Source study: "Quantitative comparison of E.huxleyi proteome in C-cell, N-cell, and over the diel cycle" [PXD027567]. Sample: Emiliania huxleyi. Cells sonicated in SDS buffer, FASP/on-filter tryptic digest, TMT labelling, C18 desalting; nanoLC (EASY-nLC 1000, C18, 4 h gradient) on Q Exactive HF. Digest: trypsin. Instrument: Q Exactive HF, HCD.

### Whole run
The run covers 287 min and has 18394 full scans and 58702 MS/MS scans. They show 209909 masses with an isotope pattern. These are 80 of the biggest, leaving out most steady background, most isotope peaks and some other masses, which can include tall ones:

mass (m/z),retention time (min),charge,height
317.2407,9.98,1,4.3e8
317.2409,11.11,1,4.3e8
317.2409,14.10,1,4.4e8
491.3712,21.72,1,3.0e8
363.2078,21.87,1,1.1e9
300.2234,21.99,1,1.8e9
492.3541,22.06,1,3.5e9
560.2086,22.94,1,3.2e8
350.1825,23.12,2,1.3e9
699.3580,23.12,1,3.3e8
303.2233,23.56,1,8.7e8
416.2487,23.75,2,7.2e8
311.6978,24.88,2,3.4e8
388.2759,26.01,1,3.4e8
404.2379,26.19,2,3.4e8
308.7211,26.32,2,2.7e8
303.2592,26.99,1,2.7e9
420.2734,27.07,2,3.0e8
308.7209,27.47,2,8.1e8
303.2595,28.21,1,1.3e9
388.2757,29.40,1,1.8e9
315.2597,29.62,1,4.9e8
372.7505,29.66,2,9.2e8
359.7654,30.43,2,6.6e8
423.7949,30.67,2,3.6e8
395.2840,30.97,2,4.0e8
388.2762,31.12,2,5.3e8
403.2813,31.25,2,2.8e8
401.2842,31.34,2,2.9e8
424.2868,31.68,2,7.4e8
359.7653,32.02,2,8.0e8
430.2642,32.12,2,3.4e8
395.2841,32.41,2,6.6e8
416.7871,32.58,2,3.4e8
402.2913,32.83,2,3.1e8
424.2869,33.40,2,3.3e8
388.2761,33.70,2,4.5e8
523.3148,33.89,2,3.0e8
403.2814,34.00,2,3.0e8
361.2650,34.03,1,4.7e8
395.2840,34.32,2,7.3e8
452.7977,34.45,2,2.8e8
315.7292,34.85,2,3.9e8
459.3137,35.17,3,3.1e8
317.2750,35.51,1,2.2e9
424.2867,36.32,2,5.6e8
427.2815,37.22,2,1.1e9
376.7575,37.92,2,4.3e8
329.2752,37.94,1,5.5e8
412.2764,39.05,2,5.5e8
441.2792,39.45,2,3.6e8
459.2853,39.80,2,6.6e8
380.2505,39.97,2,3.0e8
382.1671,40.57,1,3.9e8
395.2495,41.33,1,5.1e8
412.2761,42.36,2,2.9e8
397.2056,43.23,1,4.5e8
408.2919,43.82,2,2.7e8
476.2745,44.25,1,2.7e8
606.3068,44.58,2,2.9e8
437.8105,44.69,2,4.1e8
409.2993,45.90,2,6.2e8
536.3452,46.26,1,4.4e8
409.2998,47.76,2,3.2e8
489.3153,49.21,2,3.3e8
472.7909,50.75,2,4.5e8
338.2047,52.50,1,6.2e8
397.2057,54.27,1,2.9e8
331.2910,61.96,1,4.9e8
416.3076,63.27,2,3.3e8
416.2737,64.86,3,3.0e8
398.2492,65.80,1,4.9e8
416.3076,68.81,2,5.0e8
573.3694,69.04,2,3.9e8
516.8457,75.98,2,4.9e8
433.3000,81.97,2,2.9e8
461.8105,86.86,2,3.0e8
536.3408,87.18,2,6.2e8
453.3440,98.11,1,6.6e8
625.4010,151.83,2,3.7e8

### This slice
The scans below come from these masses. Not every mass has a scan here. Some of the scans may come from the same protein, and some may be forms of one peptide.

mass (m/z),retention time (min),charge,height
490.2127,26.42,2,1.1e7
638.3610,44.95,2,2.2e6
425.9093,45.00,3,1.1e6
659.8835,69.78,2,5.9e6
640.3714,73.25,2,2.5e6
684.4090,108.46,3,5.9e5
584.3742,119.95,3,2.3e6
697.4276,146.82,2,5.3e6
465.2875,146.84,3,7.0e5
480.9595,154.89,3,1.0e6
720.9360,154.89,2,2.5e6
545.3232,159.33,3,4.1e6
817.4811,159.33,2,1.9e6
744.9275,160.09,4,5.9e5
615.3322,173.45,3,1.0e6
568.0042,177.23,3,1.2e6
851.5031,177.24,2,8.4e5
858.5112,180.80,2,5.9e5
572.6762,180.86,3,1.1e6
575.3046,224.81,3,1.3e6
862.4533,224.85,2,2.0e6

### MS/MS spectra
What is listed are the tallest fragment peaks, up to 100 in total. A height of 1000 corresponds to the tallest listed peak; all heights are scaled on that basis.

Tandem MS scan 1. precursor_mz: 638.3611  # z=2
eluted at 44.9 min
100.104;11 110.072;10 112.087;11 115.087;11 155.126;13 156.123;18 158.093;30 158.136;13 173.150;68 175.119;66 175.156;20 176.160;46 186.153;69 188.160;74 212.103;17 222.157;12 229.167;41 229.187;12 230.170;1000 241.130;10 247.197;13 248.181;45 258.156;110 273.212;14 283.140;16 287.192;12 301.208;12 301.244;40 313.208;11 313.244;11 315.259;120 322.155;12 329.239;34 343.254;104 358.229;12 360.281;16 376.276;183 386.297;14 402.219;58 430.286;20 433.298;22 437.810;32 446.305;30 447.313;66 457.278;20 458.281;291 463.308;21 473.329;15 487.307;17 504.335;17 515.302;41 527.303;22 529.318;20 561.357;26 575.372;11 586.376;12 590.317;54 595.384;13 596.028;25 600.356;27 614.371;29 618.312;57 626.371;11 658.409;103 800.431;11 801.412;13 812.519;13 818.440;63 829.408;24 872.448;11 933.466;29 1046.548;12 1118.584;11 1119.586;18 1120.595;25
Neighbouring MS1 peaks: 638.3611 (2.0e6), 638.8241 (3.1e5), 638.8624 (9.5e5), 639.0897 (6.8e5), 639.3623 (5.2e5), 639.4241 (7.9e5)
Putative peptide: [TMT6plex]-IDC[Carbamidomethyl]PNAK[TMT6plex]
ID confidence: 99%
Lower-ranked matches: none
Explained peaks: {"230.170": "cleaved tag", "283.140": "int PNA", "315.259": "a1", "343.254": "b1", "376.276": "y1", "430.286": "a2", "447.313": "y2", "458.281": "b2", "561.357": "y3", "590.317": "a3", "618.312": "b3", "658.409": "y4", "801.412": "y5-NH3", "818.440": "y5", "829.408": "b5", "933.466": "y6"}

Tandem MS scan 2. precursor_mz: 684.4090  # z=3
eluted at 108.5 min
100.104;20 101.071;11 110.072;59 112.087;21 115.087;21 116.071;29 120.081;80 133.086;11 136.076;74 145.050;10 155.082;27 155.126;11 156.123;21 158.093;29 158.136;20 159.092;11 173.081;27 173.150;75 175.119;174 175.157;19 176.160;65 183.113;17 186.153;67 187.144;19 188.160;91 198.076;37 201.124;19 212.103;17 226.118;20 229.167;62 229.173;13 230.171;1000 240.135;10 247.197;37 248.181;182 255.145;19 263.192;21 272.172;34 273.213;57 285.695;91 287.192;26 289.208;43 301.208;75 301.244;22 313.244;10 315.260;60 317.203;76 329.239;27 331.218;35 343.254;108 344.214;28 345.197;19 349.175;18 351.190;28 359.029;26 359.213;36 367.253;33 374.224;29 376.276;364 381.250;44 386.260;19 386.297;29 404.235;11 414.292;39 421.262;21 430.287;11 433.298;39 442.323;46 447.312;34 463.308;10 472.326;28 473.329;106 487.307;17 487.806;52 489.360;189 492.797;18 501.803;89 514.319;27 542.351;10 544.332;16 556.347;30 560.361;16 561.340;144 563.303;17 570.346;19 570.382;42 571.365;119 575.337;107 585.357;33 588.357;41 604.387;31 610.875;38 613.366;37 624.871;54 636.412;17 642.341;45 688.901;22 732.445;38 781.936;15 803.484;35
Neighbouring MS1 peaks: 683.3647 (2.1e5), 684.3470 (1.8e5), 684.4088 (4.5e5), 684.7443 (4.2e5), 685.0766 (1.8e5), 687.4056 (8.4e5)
Putative peptide: [TMT6plex]-SSK[TMT6plex]PGSFVAGADIK[TMT6plex]
ID confidence: 99%
Lower-ranked matches: none
Explained peaks: {"120.081": "F immonium", "230.171": "cleaved tag", "289.208": "a1", "317.203": "b1", "376.276": "y1", "381.250": "b3^2", "404.235": "b2", "421.262": "b4-NH3^2", "489.360": "y2", "492.797": "b6-H2O^2", "501.803": "b6^2", "542.351": "int SK[TMT6plex]P", "575.337": "b7^2", "604.387": "y3", "624.871": "b8^2", "688.901": "b10^2", "732.445": "y5", "781.936": "b12^2", "803.484": "y6"}

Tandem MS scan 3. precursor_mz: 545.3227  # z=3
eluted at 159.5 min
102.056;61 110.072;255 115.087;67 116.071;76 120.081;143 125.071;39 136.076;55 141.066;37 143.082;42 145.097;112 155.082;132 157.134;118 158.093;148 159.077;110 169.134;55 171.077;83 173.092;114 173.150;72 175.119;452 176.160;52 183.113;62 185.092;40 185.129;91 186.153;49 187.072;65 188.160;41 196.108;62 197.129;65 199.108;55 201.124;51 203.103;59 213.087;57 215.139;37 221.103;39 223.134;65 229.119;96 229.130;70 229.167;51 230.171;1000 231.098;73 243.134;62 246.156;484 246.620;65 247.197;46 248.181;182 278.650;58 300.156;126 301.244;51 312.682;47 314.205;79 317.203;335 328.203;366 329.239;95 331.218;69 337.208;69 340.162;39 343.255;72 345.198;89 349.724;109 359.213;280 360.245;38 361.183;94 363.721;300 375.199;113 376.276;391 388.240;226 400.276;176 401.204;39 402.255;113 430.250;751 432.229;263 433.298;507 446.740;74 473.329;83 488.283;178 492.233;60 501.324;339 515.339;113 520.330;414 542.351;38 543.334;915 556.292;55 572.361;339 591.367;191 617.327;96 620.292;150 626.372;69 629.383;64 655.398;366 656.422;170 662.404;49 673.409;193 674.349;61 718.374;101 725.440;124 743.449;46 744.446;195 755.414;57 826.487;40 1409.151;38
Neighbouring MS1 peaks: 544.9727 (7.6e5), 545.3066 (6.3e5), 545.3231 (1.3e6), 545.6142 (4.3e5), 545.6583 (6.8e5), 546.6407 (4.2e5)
Putative peptide: [TMT6plex]-SAIATALDAASGK[TMT6plex]
ID confidence: 99%
Lower-ranked matches: none
Explained peaks: {"230.171": "cleaved tag", "300.156": "int ALD", "317.203": "b1", "360.245": "a2", "376.276": "y1", "388.240": "b2", "401.204": "int TALD", "433.298": "y2", "473.329": "a3", "501.324": "b3", "520.330": "y3", "572.361": "b4", "591.367": "y4", "655.398": "b5-H2O", "662.404": "y5", "673.409": "b5", "744.446": "b6"}

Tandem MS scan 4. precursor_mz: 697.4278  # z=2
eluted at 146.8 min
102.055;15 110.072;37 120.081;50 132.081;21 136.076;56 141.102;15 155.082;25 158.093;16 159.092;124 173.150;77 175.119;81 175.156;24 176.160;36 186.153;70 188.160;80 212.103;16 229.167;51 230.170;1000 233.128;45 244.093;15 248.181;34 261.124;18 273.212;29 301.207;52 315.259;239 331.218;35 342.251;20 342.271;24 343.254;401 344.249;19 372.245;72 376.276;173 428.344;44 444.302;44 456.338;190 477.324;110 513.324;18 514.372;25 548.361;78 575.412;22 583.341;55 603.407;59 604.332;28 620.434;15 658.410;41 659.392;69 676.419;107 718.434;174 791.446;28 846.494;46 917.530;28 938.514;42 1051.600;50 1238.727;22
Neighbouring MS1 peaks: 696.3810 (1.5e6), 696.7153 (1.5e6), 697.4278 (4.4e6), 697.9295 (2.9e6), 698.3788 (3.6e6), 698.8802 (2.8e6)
Putative peptide: [TMT6plex]-LLFDQATK[TMT6plex]
ID confidence: 99%
Lower-ranked matches: none
Explained peaks: {"120.081": "F immonium", "230.170": "cleaved tag", "244.093": "int DQ", "315.259": "a1", "343.254": "b1", "376.276": "y1", "428.344": "a2", "456.338": "b2", "477.324": "y2", "548.361": "y3", "575.412": "a3", "603.407": "b3", "658.410": "y4-H2O", "659.392": "y4-NH3", "676.419": "y4", "718.434": "b4", "791.446": "y5", "846.494": "b5", "917.530": "b6", "938.514": "y6", "1051.600": "y7"}

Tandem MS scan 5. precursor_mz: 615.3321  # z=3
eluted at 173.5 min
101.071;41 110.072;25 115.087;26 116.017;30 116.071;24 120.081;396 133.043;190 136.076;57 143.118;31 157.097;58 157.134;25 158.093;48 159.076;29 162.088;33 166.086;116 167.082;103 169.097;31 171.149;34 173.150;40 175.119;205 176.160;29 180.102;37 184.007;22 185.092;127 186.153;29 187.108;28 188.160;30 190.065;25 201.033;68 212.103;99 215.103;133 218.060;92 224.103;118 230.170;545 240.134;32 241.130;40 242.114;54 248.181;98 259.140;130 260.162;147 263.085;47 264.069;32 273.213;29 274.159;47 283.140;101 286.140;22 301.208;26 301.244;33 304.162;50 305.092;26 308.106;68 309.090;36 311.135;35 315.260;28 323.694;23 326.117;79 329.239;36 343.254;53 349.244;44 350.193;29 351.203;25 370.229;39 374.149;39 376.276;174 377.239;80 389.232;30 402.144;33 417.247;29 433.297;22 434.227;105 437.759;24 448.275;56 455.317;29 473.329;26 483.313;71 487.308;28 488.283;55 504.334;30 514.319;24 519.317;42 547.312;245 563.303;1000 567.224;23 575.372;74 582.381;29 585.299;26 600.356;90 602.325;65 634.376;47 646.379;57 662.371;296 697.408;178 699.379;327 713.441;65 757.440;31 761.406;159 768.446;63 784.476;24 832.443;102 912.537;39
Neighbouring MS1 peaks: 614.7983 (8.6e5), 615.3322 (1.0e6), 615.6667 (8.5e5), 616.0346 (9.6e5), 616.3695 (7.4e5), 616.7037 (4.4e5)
Putative peptide: [TMT6plex]-M[Oxidation]GLVDAVVDPNALER
ID confidence: 99%
Lower-ranked matches: none
Explained peaks: {"158.093": "y1-NH3", "175.119": "y1", "230.170": "cleaved tag", "304.162": "y2", "350.193": "y6^2", "370.229": "b2-CH4SO", "417.247": "y3", "434.227": "b2", "483.313": "b3-CH4SO", "488.283": "y4", "519.317": "a3", "547.312": "b3", "582.381": "b4-CH4SO", "585.299": "y5-NH3", "602.325": "y5", "646.379": "b4", "697.408": "b5-CH4SO", "699.379": "y6", "761.406": "b5", "768.446": "b6-CH4SO", "832.443": "b6"}
Probably mixed in: [TMT6plex]-VVGDLAQLM[Oxidation]VAQK[TMT6plex] [z=3] - y1 376.276, y2 504.334, y3 575.372, b4 600.356, b5 713.441, b6 784.476, b7 912.537

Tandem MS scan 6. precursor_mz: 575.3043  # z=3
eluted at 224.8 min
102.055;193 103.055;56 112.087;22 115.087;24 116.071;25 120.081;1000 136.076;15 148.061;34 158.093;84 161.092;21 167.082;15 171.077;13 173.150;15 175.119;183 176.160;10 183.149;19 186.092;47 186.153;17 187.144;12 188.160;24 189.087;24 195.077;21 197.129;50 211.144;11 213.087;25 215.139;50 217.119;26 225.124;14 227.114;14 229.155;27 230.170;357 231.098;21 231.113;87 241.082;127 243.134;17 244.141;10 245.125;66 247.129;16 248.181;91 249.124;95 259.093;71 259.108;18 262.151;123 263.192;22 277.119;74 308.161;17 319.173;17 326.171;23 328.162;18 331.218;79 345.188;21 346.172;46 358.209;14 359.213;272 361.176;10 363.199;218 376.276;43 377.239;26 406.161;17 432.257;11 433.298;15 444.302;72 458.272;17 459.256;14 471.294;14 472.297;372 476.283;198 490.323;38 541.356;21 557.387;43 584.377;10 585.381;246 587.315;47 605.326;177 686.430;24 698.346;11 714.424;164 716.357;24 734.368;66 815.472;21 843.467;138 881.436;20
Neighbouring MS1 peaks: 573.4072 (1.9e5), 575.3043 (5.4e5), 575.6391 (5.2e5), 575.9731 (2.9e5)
Putative peptide: [TMT6plex]-ELLEEFEEITSR
ID confidence: 99%
Lower-ranked matches: none
Explained peaks: {"102.055": "E immonium", "112.087": "R-NH3 immonium", "120.081": "F immonium", "158.093": "y1-NH3", "161.092": "int TS-CO", "171.077": "int TS-H2O", "175.119": "y1", "187.144": "int IT-CO", "189.087": "int TS", "197.129": "int IT-H2O", "215.139": "int IT", "225.124": "int LE-H2O", "230.170": "cleaved tag", "231.098": "int EE-CO", "241.082": "int EE-H2O", "243.134": "int LE", "244.141": "y2-H2O", "245.125": "y2-NH3", "249.124": "int EF-CO", "259.093": "int EE", "259.108": "int EF-H2O", "262.151": "y2", "277.119": "int EF", "331.218": "a1", "345.188": "y3-H2O", "346.172": "y3-NH3", "359.213": "b1", "363.199": "y3", "406.161": "int EEF", "444.302": "a2", "458.272": "y4-H2O", "459.256": "y4-NH3", "472.297": "b2", "476.283": "y4", "557.387": "a3", "585.381": "b3", "587.315": "y5-H2O", "605.326": "y5", "686.430": "a4", "714.424": "b4", "716.357": "y6-H2O", "734.368": "y6", "815.472": "a5", "843.467": "b5", "881.436": "y7"}

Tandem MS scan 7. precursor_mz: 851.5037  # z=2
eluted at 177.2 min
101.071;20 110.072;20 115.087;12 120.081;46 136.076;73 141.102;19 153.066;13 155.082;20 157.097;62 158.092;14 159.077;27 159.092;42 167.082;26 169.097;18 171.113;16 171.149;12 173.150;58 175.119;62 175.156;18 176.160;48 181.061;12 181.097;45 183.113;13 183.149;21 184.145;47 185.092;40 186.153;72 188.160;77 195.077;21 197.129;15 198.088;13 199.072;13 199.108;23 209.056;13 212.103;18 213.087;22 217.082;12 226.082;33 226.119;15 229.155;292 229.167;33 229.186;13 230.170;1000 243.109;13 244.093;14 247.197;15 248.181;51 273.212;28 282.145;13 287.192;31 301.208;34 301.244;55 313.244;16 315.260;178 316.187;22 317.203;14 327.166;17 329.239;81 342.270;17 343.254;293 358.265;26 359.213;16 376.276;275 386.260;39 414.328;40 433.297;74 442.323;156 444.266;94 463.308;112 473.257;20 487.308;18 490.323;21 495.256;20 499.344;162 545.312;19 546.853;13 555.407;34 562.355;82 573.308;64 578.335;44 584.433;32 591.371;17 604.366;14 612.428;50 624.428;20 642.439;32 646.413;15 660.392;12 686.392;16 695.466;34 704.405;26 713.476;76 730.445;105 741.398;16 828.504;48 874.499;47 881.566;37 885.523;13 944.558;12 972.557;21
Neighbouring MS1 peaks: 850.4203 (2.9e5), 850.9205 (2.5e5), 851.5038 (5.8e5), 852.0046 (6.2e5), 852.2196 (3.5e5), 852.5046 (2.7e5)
Putative peptide: [TMT6plex]-LVGLTDGSPAWK[TMT6plex]
ID confidence: 99%
Lower-ranked matches: none
Explained peaks: {"159.092": "W immonium", "230.170": "cleaved tag", "315.260": "a1", "343.254": "b1", "358.265": "y1-H2O", "376.276": "y1", "414.328": "a2", "442.323": "b2", "499.344": "b3", "562.355": "y2", "584.433": "a4", "612.428": "b4", "695.466": "b5-H2O", "713.476": "b5", "730.445": "y4", "828.504": "b6", "874.499": "y6", "885.523": "b7", "944.558": "a8", "972.557": "b8"}

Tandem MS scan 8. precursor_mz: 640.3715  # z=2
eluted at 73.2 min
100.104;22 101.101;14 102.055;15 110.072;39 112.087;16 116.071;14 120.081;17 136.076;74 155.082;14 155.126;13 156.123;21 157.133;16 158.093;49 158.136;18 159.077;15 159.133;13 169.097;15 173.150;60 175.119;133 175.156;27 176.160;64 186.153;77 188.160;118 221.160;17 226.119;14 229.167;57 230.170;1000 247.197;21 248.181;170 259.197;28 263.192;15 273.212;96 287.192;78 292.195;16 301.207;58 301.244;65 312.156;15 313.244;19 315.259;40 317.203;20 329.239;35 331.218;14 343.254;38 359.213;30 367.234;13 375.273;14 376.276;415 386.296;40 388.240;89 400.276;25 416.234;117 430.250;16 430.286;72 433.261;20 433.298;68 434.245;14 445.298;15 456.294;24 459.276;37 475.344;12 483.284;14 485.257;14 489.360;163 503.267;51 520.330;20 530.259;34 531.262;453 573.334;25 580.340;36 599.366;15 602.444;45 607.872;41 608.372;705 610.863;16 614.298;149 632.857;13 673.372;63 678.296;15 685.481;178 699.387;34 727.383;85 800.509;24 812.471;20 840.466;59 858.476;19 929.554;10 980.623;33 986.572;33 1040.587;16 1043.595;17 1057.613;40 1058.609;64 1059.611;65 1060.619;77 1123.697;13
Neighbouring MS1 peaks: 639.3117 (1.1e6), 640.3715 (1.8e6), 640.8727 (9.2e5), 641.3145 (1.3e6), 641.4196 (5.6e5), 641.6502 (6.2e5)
Putative peptide: [TMT6plex]-GEDM[Oxidation]ILK[TMT6plex]
ID confidence: 75%
Lower-ranked matches: something unlisted (25%)
Explained peaks: {"102.055": "E immonium", "230.170": "cleaved tag", "259.197": "a1", "287.192": "b1", "376.276": "y1", "388.240": "a2", "416.234": "b2", "489.360": "y2", "503.267": "a3", "531.262": "b3", "602.444": "y3", "608.372": "prec-CH4SO^2", "614.298": "b4-CH4SO", "678.296": "b4", "685.481": "y4-CH4SO", "727.383": "b5-CH4SO", "800.509": "y5-CH4SO", "840.466": "b6-CH4SO", "929.554": "y6-CH4SO"}

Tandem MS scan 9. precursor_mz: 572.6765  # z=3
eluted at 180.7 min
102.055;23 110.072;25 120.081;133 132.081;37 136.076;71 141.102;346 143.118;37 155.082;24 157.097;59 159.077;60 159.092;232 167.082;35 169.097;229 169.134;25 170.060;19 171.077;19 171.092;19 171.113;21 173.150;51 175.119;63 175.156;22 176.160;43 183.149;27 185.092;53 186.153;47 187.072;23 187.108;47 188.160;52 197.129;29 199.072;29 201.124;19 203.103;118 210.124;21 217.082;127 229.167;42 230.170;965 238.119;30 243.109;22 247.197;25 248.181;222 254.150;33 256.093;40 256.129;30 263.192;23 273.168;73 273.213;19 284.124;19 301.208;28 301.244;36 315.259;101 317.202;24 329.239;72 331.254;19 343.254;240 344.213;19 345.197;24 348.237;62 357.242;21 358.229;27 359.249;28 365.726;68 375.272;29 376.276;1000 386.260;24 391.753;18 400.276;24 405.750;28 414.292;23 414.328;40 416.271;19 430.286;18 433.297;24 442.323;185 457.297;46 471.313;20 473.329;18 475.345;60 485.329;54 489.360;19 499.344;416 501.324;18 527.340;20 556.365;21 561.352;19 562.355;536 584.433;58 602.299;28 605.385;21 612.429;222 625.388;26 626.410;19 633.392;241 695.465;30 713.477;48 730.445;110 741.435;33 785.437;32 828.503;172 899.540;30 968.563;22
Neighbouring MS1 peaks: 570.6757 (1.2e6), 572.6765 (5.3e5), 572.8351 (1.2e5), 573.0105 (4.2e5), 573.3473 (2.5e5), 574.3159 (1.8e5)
Putative peptide: [TMT6plex]-LVGLTDASPAWK[TMT6plex]
ID confidence: 99%
Lower-ranked matches: none
Explained peaks: {"141.102": "int PA-CO", "143.118": "int GL-CO", "157.097": "int VG", "159.077": "int AS", "159.092": "W immonium", "167.082": "int SP-H2O", "169.097": "int PA", "171.113": "int GL", "185.092": "int SP", "187.072": "int DA", "199.072": "int TD-H2O", "217.082": "int TD", "230.170": "cleaved tag", "238.119": "int ASP-H2O", "256.129": "int ASP", "273.168": "y2-NH3^2", "315.259": "a1", "317.202": "y3^2", "343.254": "b1", "359.249": "y1-NH3", "365.726": "y4^2", "376.276": "y1", "414.328": "a2", "442.323": "b2", "499.344": "b3", "562.355": "y2", "584.433": "a4", "612.429": "b4", "633.392": "y3", "695.465": "b5-H2O", "713.477": "b5", "730.445": "y4", "828.503": "b6", "899.540": "b7", "968.563": "b8-H2O"}

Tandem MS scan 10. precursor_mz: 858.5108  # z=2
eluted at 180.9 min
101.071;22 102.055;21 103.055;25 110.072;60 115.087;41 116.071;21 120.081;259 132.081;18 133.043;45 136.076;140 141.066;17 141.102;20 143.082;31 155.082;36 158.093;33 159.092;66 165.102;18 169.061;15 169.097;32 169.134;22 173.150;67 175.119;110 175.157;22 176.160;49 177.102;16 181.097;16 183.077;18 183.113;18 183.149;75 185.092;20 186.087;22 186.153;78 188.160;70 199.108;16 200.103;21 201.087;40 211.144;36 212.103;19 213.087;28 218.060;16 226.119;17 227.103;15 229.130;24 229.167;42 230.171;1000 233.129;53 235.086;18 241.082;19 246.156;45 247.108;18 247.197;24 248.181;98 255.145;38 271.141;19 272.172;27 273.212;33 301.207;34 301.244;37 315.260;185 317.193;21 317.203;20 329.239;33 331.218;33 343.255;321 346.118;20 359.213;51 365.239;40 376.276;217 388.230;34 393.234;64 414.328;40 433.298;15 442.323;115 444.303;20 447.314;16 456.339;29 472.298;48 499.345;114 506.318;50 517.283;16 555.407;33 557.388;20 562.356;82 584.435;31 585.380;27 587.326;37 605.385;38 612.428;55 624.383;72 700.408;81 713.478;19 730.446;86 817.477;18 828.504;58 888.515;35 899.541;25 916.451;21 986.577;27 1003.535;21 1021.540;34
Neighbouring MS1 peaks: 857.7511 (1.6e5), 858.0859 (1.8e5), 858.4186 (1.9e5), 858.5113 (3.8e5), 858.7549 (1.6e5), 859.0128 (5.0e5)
The same neutral mass as scan 9, in a different charge state and at about the same time. Recurring here: scan 9's b3, b4, b5, b6, b7, y1, y2 and y4.
Putative peptide: [TMT6plex]-LVGLTDASPAWK[TMT6plex]
ID confidence: 99%
Lower-ranked matches: none
Explained peaks: {"159.092": "W immonium", "230.171": "cleaved tag", "315.260": "a1", "343.255": "b1", "376.276": "y1", "414.328": "a2", "442.323": "b2", "499.345": "b3", "562.356": "y2", "584.435": "a4", "612.428": "b4", "713.478": "b5", "730.446": "y4", "817.477": "y5", "828.504": "b6", "888.515": "y6", "899.541": "b7", "986.577": "b8", "1003.535": "y7"}

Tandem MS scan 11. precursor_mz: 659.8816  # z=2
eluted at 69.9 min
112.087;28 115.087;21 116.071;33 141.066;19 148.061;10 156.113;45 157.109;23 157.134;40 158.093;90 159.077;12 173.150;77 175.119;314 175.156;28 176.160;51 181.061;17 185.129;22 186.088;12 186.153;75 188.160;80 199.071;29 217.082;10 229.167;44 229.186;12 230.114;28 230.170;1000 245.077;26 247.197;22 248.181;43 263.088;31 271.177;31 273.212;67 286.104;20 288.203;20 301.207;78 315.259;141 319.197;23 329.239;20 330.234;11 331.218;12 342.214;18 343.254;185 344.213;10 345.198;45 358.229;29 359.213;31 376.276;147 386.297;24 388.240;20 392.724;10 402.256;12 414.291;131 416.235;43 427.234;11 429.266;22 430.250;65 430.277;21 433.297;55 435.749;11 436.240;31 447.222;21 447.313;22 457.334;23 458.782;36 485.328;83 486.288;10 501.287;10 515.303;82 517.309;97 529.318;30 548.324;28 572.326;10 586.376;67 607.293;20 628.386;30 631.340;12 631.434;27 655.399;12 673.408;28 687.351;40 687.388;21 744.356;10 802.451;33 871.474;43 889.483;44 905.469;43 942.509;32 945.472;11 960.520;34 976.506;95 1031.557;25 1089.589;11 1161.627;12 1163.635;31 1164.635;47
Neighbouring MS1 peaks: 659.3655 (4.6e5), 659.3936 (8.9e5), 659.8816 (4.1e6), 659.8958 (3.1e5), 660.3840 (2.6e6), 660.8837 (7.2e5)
Putative peptide: [TMT6plex]-LAATSESAALR
ID confidence: 99%
Lower-ranked matches: none
Explained peaks: {"112.087": "R-NH3 immonium", "157.109": "y1-H2O", "158.093": "y1-NH3", "175.119": "y1", "230.114": "int SAA", "230.170": "cleaved tag", "271.177": "y2-NH3", "288.203": "y2", "315.259": "a1", "342.214": "y3-NH3", "343.254": "b1", "386.297": "a2", "414.291": "b2", "430.277": "y4", "457.334": "a3", "485.328": "b3", "517.309": "y5", "586.376": "b4", "655.399": "b5-H2O", "673.408": "b5", "802.451": "b6", "871.474": "b7-H2O", "889.483": "b7", "905.469": "y9", "942.509": "b8-H2O", "960.520": "b8", "976.506": "y10", "1031.557": "b9"}

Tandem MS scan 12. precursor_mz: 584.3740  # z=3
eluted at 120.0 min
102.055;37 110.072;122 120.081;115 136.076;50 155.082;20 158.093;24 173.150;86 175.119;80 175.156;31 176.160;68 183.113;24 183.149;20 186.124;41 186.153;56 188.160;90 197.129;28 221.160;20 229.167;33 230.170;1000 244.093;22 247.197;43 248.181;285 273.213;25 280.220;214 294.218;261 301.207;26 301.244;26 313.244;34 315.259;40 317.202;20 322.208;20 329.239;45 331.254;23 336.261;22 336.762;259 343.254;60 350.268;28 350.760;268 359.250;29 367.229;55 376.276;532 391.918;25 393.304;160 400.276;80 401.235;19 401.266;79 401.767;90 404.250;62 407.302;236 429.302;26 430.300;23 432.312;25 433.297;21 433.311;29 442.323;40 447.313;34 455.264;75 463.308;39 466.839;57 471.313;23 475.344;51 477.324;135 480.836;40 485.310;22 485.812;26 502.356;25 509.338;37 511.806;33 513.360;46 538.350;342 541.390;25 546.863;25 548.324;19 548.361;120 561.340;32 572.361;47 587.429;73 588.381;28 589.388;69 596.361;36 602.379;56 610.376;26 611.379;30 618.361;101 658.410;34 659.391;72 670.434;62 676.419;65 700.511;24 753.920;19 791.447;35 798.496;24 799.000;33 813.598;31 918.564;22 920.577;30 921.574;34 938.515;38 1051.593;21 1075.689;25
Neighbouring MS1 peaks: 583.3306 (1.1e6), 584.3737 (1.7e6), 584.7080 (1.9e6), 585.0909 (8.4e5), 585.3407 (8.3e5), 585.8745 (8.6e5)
Against scan 4, the neutral mass is about 357.26 Da heavier. Recurring here: that scan's y1, y2, y3, y4, y5, y6 and y7. Moved by the same mass: scan 4's b1 to 700.511 (b2 here), b2 to 813.598 (b3 here), b4 to 1075.689 (b5 here).
Putative peptide: [TMT6plex]-K[TMT6plex]LLFDQATK[TMT6plex]
ID confidence: 99%
Lower-ranked matches: none
Explained peaks: {"120.081": "F immonium", "230.170": "cleaved tag", "294.218": "b1^2", "350.760": "b2^2", "359.250": "y1-NH3", "376.276": "y1", "407.302": "b3^2", "477.324": "y2", "480.836": "b4^2", "538.350": "b5^2", "548.361": "y3", "587.429": "b1", "602.379": "b6^2", "658.410": "y4-H2O", "659.391": "y4-NH3", "676.419": "y4", "700.511": "b2", "791.447": "y5", "813.598": "b3", "938.515": "y6", "1051.593": "y7", "1075.689": "b5"}

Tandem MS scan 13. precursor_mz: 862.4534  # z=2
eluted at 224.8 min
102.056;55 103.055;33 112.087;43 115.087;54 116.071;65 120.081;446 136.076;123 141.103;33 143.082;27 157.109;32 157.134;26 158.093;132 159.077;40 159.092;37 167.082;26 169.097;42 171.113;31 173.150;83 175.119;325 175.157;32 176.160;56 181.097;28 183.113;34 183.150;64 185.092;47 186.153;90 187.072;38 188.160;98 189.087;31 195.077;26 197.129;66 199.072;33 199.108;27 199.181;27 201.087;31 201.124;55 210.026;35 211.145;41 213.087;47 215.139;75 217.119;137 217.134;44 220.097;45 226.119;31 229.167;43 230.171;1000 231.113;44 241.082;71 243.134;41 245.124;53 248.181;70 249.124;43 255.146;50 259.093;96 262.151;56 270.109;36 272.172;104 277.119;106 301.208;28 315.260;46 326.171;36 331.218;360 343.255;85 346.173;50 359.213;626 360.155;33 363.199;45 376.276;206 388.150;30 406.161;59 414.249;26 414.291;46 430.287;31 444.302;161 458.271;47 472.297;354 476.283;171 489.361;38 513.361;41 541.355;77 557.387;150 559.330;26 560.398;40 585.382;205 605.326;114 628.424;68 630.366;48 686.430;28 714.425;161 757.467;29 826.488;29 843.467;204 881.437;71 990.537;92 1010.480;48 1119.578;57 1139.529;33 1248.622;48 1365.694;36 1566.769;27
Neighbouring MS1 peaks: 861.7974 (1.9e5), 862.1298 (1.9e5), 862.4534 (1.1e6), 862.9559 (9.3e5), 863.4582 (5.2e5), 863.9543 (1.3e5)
The same neutral mass as scan 6, in a different charge state and at about the same time. The peaks in common include scan 6's b4, b5, y1, y2, y3, y4, y5 and y7.
Putative peptide: [TMT6plex]-ELLEEFEEITSR
ID confidence: 99%
Lower-ranked matches: none
Explained peaks: {"102.056": "E immonium", "112.087": "R-NH3 immonium", "120.081": "F immonium", "157.109": "y1-H2O", "158.093": "y1-NH3", "175.119": "y1", "189.087": "int TS", "197.129": "int IT-H2O", "215.139": "int IT", "230.171": "cleaved tag", "241.082": "int EE-H2O", "243.134": "int LE", "245.124": "y2-NH3", "249.124": "int EF-CO", "259.093": "int EE", "262.151": "y2", "277.119": "int EF", "331.218": "a1", "346.173": "y3-NH3", "359.213": "b1", "363.199": "y3", "388.150": "int EEF-H2O", "406.161": "int EEF", "444.302": "a2", "458.271": "y4-H2O", "472.297": "b2", "476.283": "y4", "557.387": "a3", "585.382": "b3", "605.326": "y5", "686.430": "a4", "714.425": "b4", "843.467": "b5", "881.437": "y7", "990.537": "b6", "1010.480": "y8", "1119.578": "b7", "1139.529": "y9", "1248.622": "b8", "1365.694": "y11"}

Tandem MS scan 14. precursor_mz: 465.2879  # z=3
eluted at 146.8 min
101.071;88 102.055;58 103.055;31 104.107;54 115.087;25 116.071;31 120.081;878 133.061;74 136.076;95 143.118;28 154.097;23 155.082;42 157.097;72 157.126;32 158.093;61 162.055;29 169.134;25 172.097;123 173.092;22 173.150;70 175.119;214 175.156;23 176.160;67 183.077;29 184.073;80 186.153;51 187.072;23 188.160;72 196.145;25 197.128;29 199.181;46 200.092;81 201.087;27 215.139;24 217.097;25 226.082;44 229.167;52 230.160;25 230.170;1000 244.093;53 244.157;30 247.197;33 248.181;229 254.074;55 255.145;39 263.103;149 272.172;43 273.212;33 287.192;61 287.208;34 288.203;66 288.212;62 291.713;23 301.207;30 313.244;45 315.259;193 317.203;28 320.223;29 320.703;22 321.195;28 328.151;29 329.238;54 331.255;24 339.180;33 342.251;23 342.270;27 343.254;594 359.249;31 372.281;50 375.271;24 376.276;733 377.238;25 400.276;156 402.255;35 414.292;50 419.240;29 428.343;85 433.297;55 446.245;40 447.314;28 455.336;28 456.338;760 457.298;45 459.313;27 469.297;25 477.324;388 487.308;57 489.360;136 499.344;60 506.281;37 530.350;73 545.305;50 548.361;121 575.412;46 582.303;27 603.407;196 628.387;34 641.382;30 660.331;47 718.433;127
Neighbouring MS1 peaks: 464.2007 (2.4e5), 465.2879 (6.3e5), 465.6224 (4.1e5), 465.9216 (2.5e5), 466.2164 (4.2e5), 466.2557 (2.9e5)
The same neutral mass as scan 4, in a different charge state and at about the same time. Recurring here: scan 4's b1, b2, b3, b4, y1, y2 and y3.
Putative peptide: [TMT6plex]-LLFDQATK[TMT6plex]
ID confidence: 99%
Lower-ranked matches: none
Explained peaks: {"101.071": "Q immonium", "120.081": "F immonium", "155.082": "int AT-H2O", "173.092": "int AT", "230.160": "y2-H2O^2", "230.170": "cleaved tag", "244.093": "int DQ", "263.103": "int FD", "315.259": "a1", "343.254": "b1", "359.249": "y1-NH3", "376.276": "y1", "428.343": "a2", "456.338": "b2", "459.313": "y2-H2O", "477.324": "y2", "530.350": "y3-H2O", "548.361": "y3", "575.412": "a3", "603.407": "b3", "718.433": "b4"}

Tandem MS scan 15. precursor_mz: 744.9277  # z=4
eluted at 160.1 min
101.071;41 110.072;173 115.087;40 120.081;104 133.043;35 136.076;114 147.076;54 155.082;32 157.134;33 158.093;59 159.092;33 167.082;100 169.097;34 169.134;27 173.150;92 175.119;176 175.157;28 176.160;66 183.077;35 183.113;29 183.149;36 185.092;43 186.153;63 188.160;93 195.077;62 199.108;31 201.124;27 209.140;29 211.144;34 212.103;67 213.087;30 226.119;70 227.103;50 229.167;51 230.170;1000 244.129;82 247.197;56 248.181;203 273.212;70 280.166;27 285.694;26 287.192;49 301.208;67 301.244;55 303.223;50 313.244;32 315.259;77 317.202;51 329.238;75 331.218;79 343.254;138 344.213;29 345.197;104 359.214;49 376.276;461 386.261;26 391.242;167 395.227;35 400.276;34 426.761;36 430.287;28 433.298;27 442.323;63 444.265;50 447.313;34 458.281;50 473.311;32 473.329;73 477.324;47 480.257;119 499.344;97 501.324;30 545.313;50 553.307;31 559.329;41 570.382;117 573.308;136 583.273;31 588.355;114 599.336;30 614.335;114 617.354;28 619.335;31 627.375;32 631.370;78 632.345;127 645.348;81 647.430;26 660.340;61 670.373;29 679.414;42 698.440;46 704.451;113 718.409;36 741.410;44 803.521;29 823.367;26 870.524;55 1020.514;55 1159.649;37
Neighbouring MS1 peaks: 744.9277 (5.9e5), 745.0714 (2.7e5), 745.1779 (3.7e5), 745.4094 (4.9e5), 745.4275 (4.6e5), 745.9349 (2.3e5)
Putative peptide: [TMT6plex]-LVGAQTAIQM[Oxidation]M[Oxidation]LTGQQVK[TMT6plex]PDK[TMT6plex]
ID confidence: 98%
Lower-ranked matches: none
Explained peaks: {"101.071": "Q immonium", "230.170": "cleaved tag", "315.259": "a1", "343.254": "b1", "376.276": "y1", "442.323": "b2", "473.311": "y4^2", "499.344": "b3", "570.382": "b4", "588.355": "y3", "679.414": "y8^2", "698.440": "b5", "870.524": "b7"}

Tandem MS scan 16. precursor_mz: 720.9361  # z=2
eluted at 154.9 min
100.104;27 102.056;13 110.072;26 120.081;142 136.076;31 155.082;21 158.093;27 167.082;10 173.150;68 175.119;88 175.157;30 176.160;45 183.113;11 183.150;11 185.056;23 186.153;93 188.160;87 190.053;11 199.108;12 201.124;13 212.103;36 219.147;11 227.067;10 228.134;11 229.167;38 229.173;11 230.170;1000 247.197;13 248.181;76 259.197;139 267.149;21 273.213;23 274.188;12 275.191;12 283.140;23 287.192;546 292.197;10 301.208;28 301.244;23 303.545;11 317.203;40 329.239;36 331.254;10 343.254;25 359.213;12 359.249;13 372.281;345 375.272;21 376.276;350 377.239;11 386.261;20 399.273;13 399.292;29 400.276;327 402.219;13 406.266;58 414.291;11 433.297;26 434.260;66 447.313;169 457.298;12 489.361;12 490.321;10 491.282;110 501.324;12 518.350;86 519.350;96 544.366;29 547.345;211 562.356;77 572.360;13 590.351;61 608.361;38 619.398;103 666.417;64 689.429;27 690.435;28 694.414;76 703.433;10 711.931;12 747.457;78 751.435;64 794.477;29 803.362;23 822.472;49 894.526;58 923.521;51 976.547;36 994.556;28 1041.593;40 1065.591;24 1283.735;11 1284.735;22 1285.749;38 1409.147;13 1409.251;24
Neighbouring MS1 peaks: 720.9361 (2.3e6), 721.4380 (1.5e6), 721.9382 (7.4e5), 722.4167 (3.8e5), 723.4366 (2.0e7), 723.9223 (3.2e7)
Putative peptide: [TMT6plex]-GIFFGATAAK[TMT6plex]
ID confidence: 99%
Lower-ranked matches: none
Explained peaks: {"120.081": "F immonium", "230.170": "cleaved tag", "259.197": "a1", "287.192": "b1", "359.249": "y1-NH3", "372.281": "a2", "376.276": "y1", "400.276": "b2", "447.313": "y2", "501.324": "y3-NH3", "518.350": "y3", "519.350": "a3", "547.345": "b3", "619.398": "y4", "666.417": "a4", "690.435": "y5", "694.414": "b4", "711.931": "prec-H2O^2", "747.457": "y6", "751.435": "b5", "794.477": "a6", "822.472": "b6", "894.526": "y7", "923.521": "b7", "976.547": "b8-H2O", "994.556": "b8", "1041.593": "y8", "1065.591": "b9"}

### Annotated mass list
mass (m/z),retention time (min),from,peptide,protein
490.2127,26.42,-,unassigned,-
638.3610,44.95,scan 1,[TMT6plex]-IDC[Carbamidomethyl]PNAK[TMT6plex],enoyl-CoA hydratase (A0A7S3SSR9)
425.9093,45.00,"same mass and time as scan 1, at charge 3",[TMT6plex]-IDC[Carbamidomethyl]PNAK[TMT6plex],enoyl-CoA hydratase (A0A7S3SSR9)
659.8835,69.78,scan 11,[TMT6plex]-LAATSESAALR,enoyl-CoA hydratase (A0A7S3SSR9)
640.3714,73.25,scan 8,[TMT6plex]-GEDM[Oxidation]ILK[TMT6plex] (uncertain),"enoyl-CoA hydratase (A0A7S3SSR9), if the peptide is right"
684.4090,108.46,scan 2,[TMT6plex]-SSK[TMT6plex]PGSFVAGADIK[TMT6plex],enoyl-CoA hydratase (A0A7S3SSR9)
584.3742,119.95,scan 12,[TMT6plex]-K[TMT6plex]LLFDQATK[TMT6plex],enoyl-CoA hydratase (A0A7S3SSR9)
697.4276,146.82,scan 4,[TMT6plex]-LLFDQATK[TMT6plex],enoyl-CoA hydratase (A0A7S3SSR9)
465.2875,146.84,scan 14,[TMT6plex]-LLFDQATK[TMT6plex],enoyl-CoA hydratase (A0A7S3SSR9)
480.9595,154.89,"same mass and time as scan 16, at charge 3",[TMT6plex]-GIFFGATAAK[TMT6plex],enoyl-CoA hydratase (A0A7S3SSR9)
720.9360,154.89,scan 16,[TMT6plex]-GIFFGATAAK[TMT6plex],enoyl-CoA hydratase (A0A7S3SSR9)
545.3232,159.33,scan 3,[TMT6plex]-SAIATALDAASGK[TMT6plex],enoyl-CoA hydratase (A0A7S3SSR9)
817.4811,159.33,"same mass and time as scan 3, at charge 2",[TMT6plex]-SAIATALDAASGK[TMT6plex],enoyl-CoA hydratase (A0A7S3SSR9)
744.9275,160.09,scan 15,[TMT6plex]-LVGAQTAIQM[Oxidation]M[Oxidation]LTGQQVK[TMT6plex]PDK[TMT6plex],enoyl-CoA hydratase (A0A7S3SSR9)
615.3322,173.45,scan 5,[TMT6plex]-M[Oxidation]GLVDAVVDPNALER,enoyl-CoA hydratase (A0A7S3SSR9)
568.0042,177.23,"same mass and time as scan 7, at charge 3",[TMT6plex]-LVGLTDGSPAWK[TMT6plex],enoyl-CoA hydratase (A0A7S3SSR9)
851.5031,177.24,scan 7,[TMT6plex]-LVGLTDGSPAWK[TMT6plex],enoyl-CoA hydratase (A0A7S3SSR9)
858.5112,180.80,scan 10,[TMT6plex]-LVGLTDASPAWK[TMT6plex],a variant or close relative of enoyl-CoA hydratase (A0A7S3SSR9)
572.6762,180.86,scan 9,[TMT6plex]-LVGLTDASPAWK[TMT6plex],a variant or close relative of enoyl-CoA hydratase (A0A7S3SSR9)
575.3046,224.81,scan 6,[TMT6plex]-ELLEEFEEITSR,enoyl-CoA hydratase (A0A7S3SSR9)
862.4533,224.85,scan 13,[TMT6plex]-ELLEEFEEITSR,enoyl-CoA hydratase (A0A7S3SSR9)

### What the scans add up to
- Scans 1, 2, 3, 4, 5, 6, 7, 9, 10, 11, 12, 13, 14, 15 and 16: 12 peptides of enoyl-CoA hydratase (EHUX00137_LOCUS25655, A0A7S3SSR9) or of its close relatives. Scan 8 may belong here too.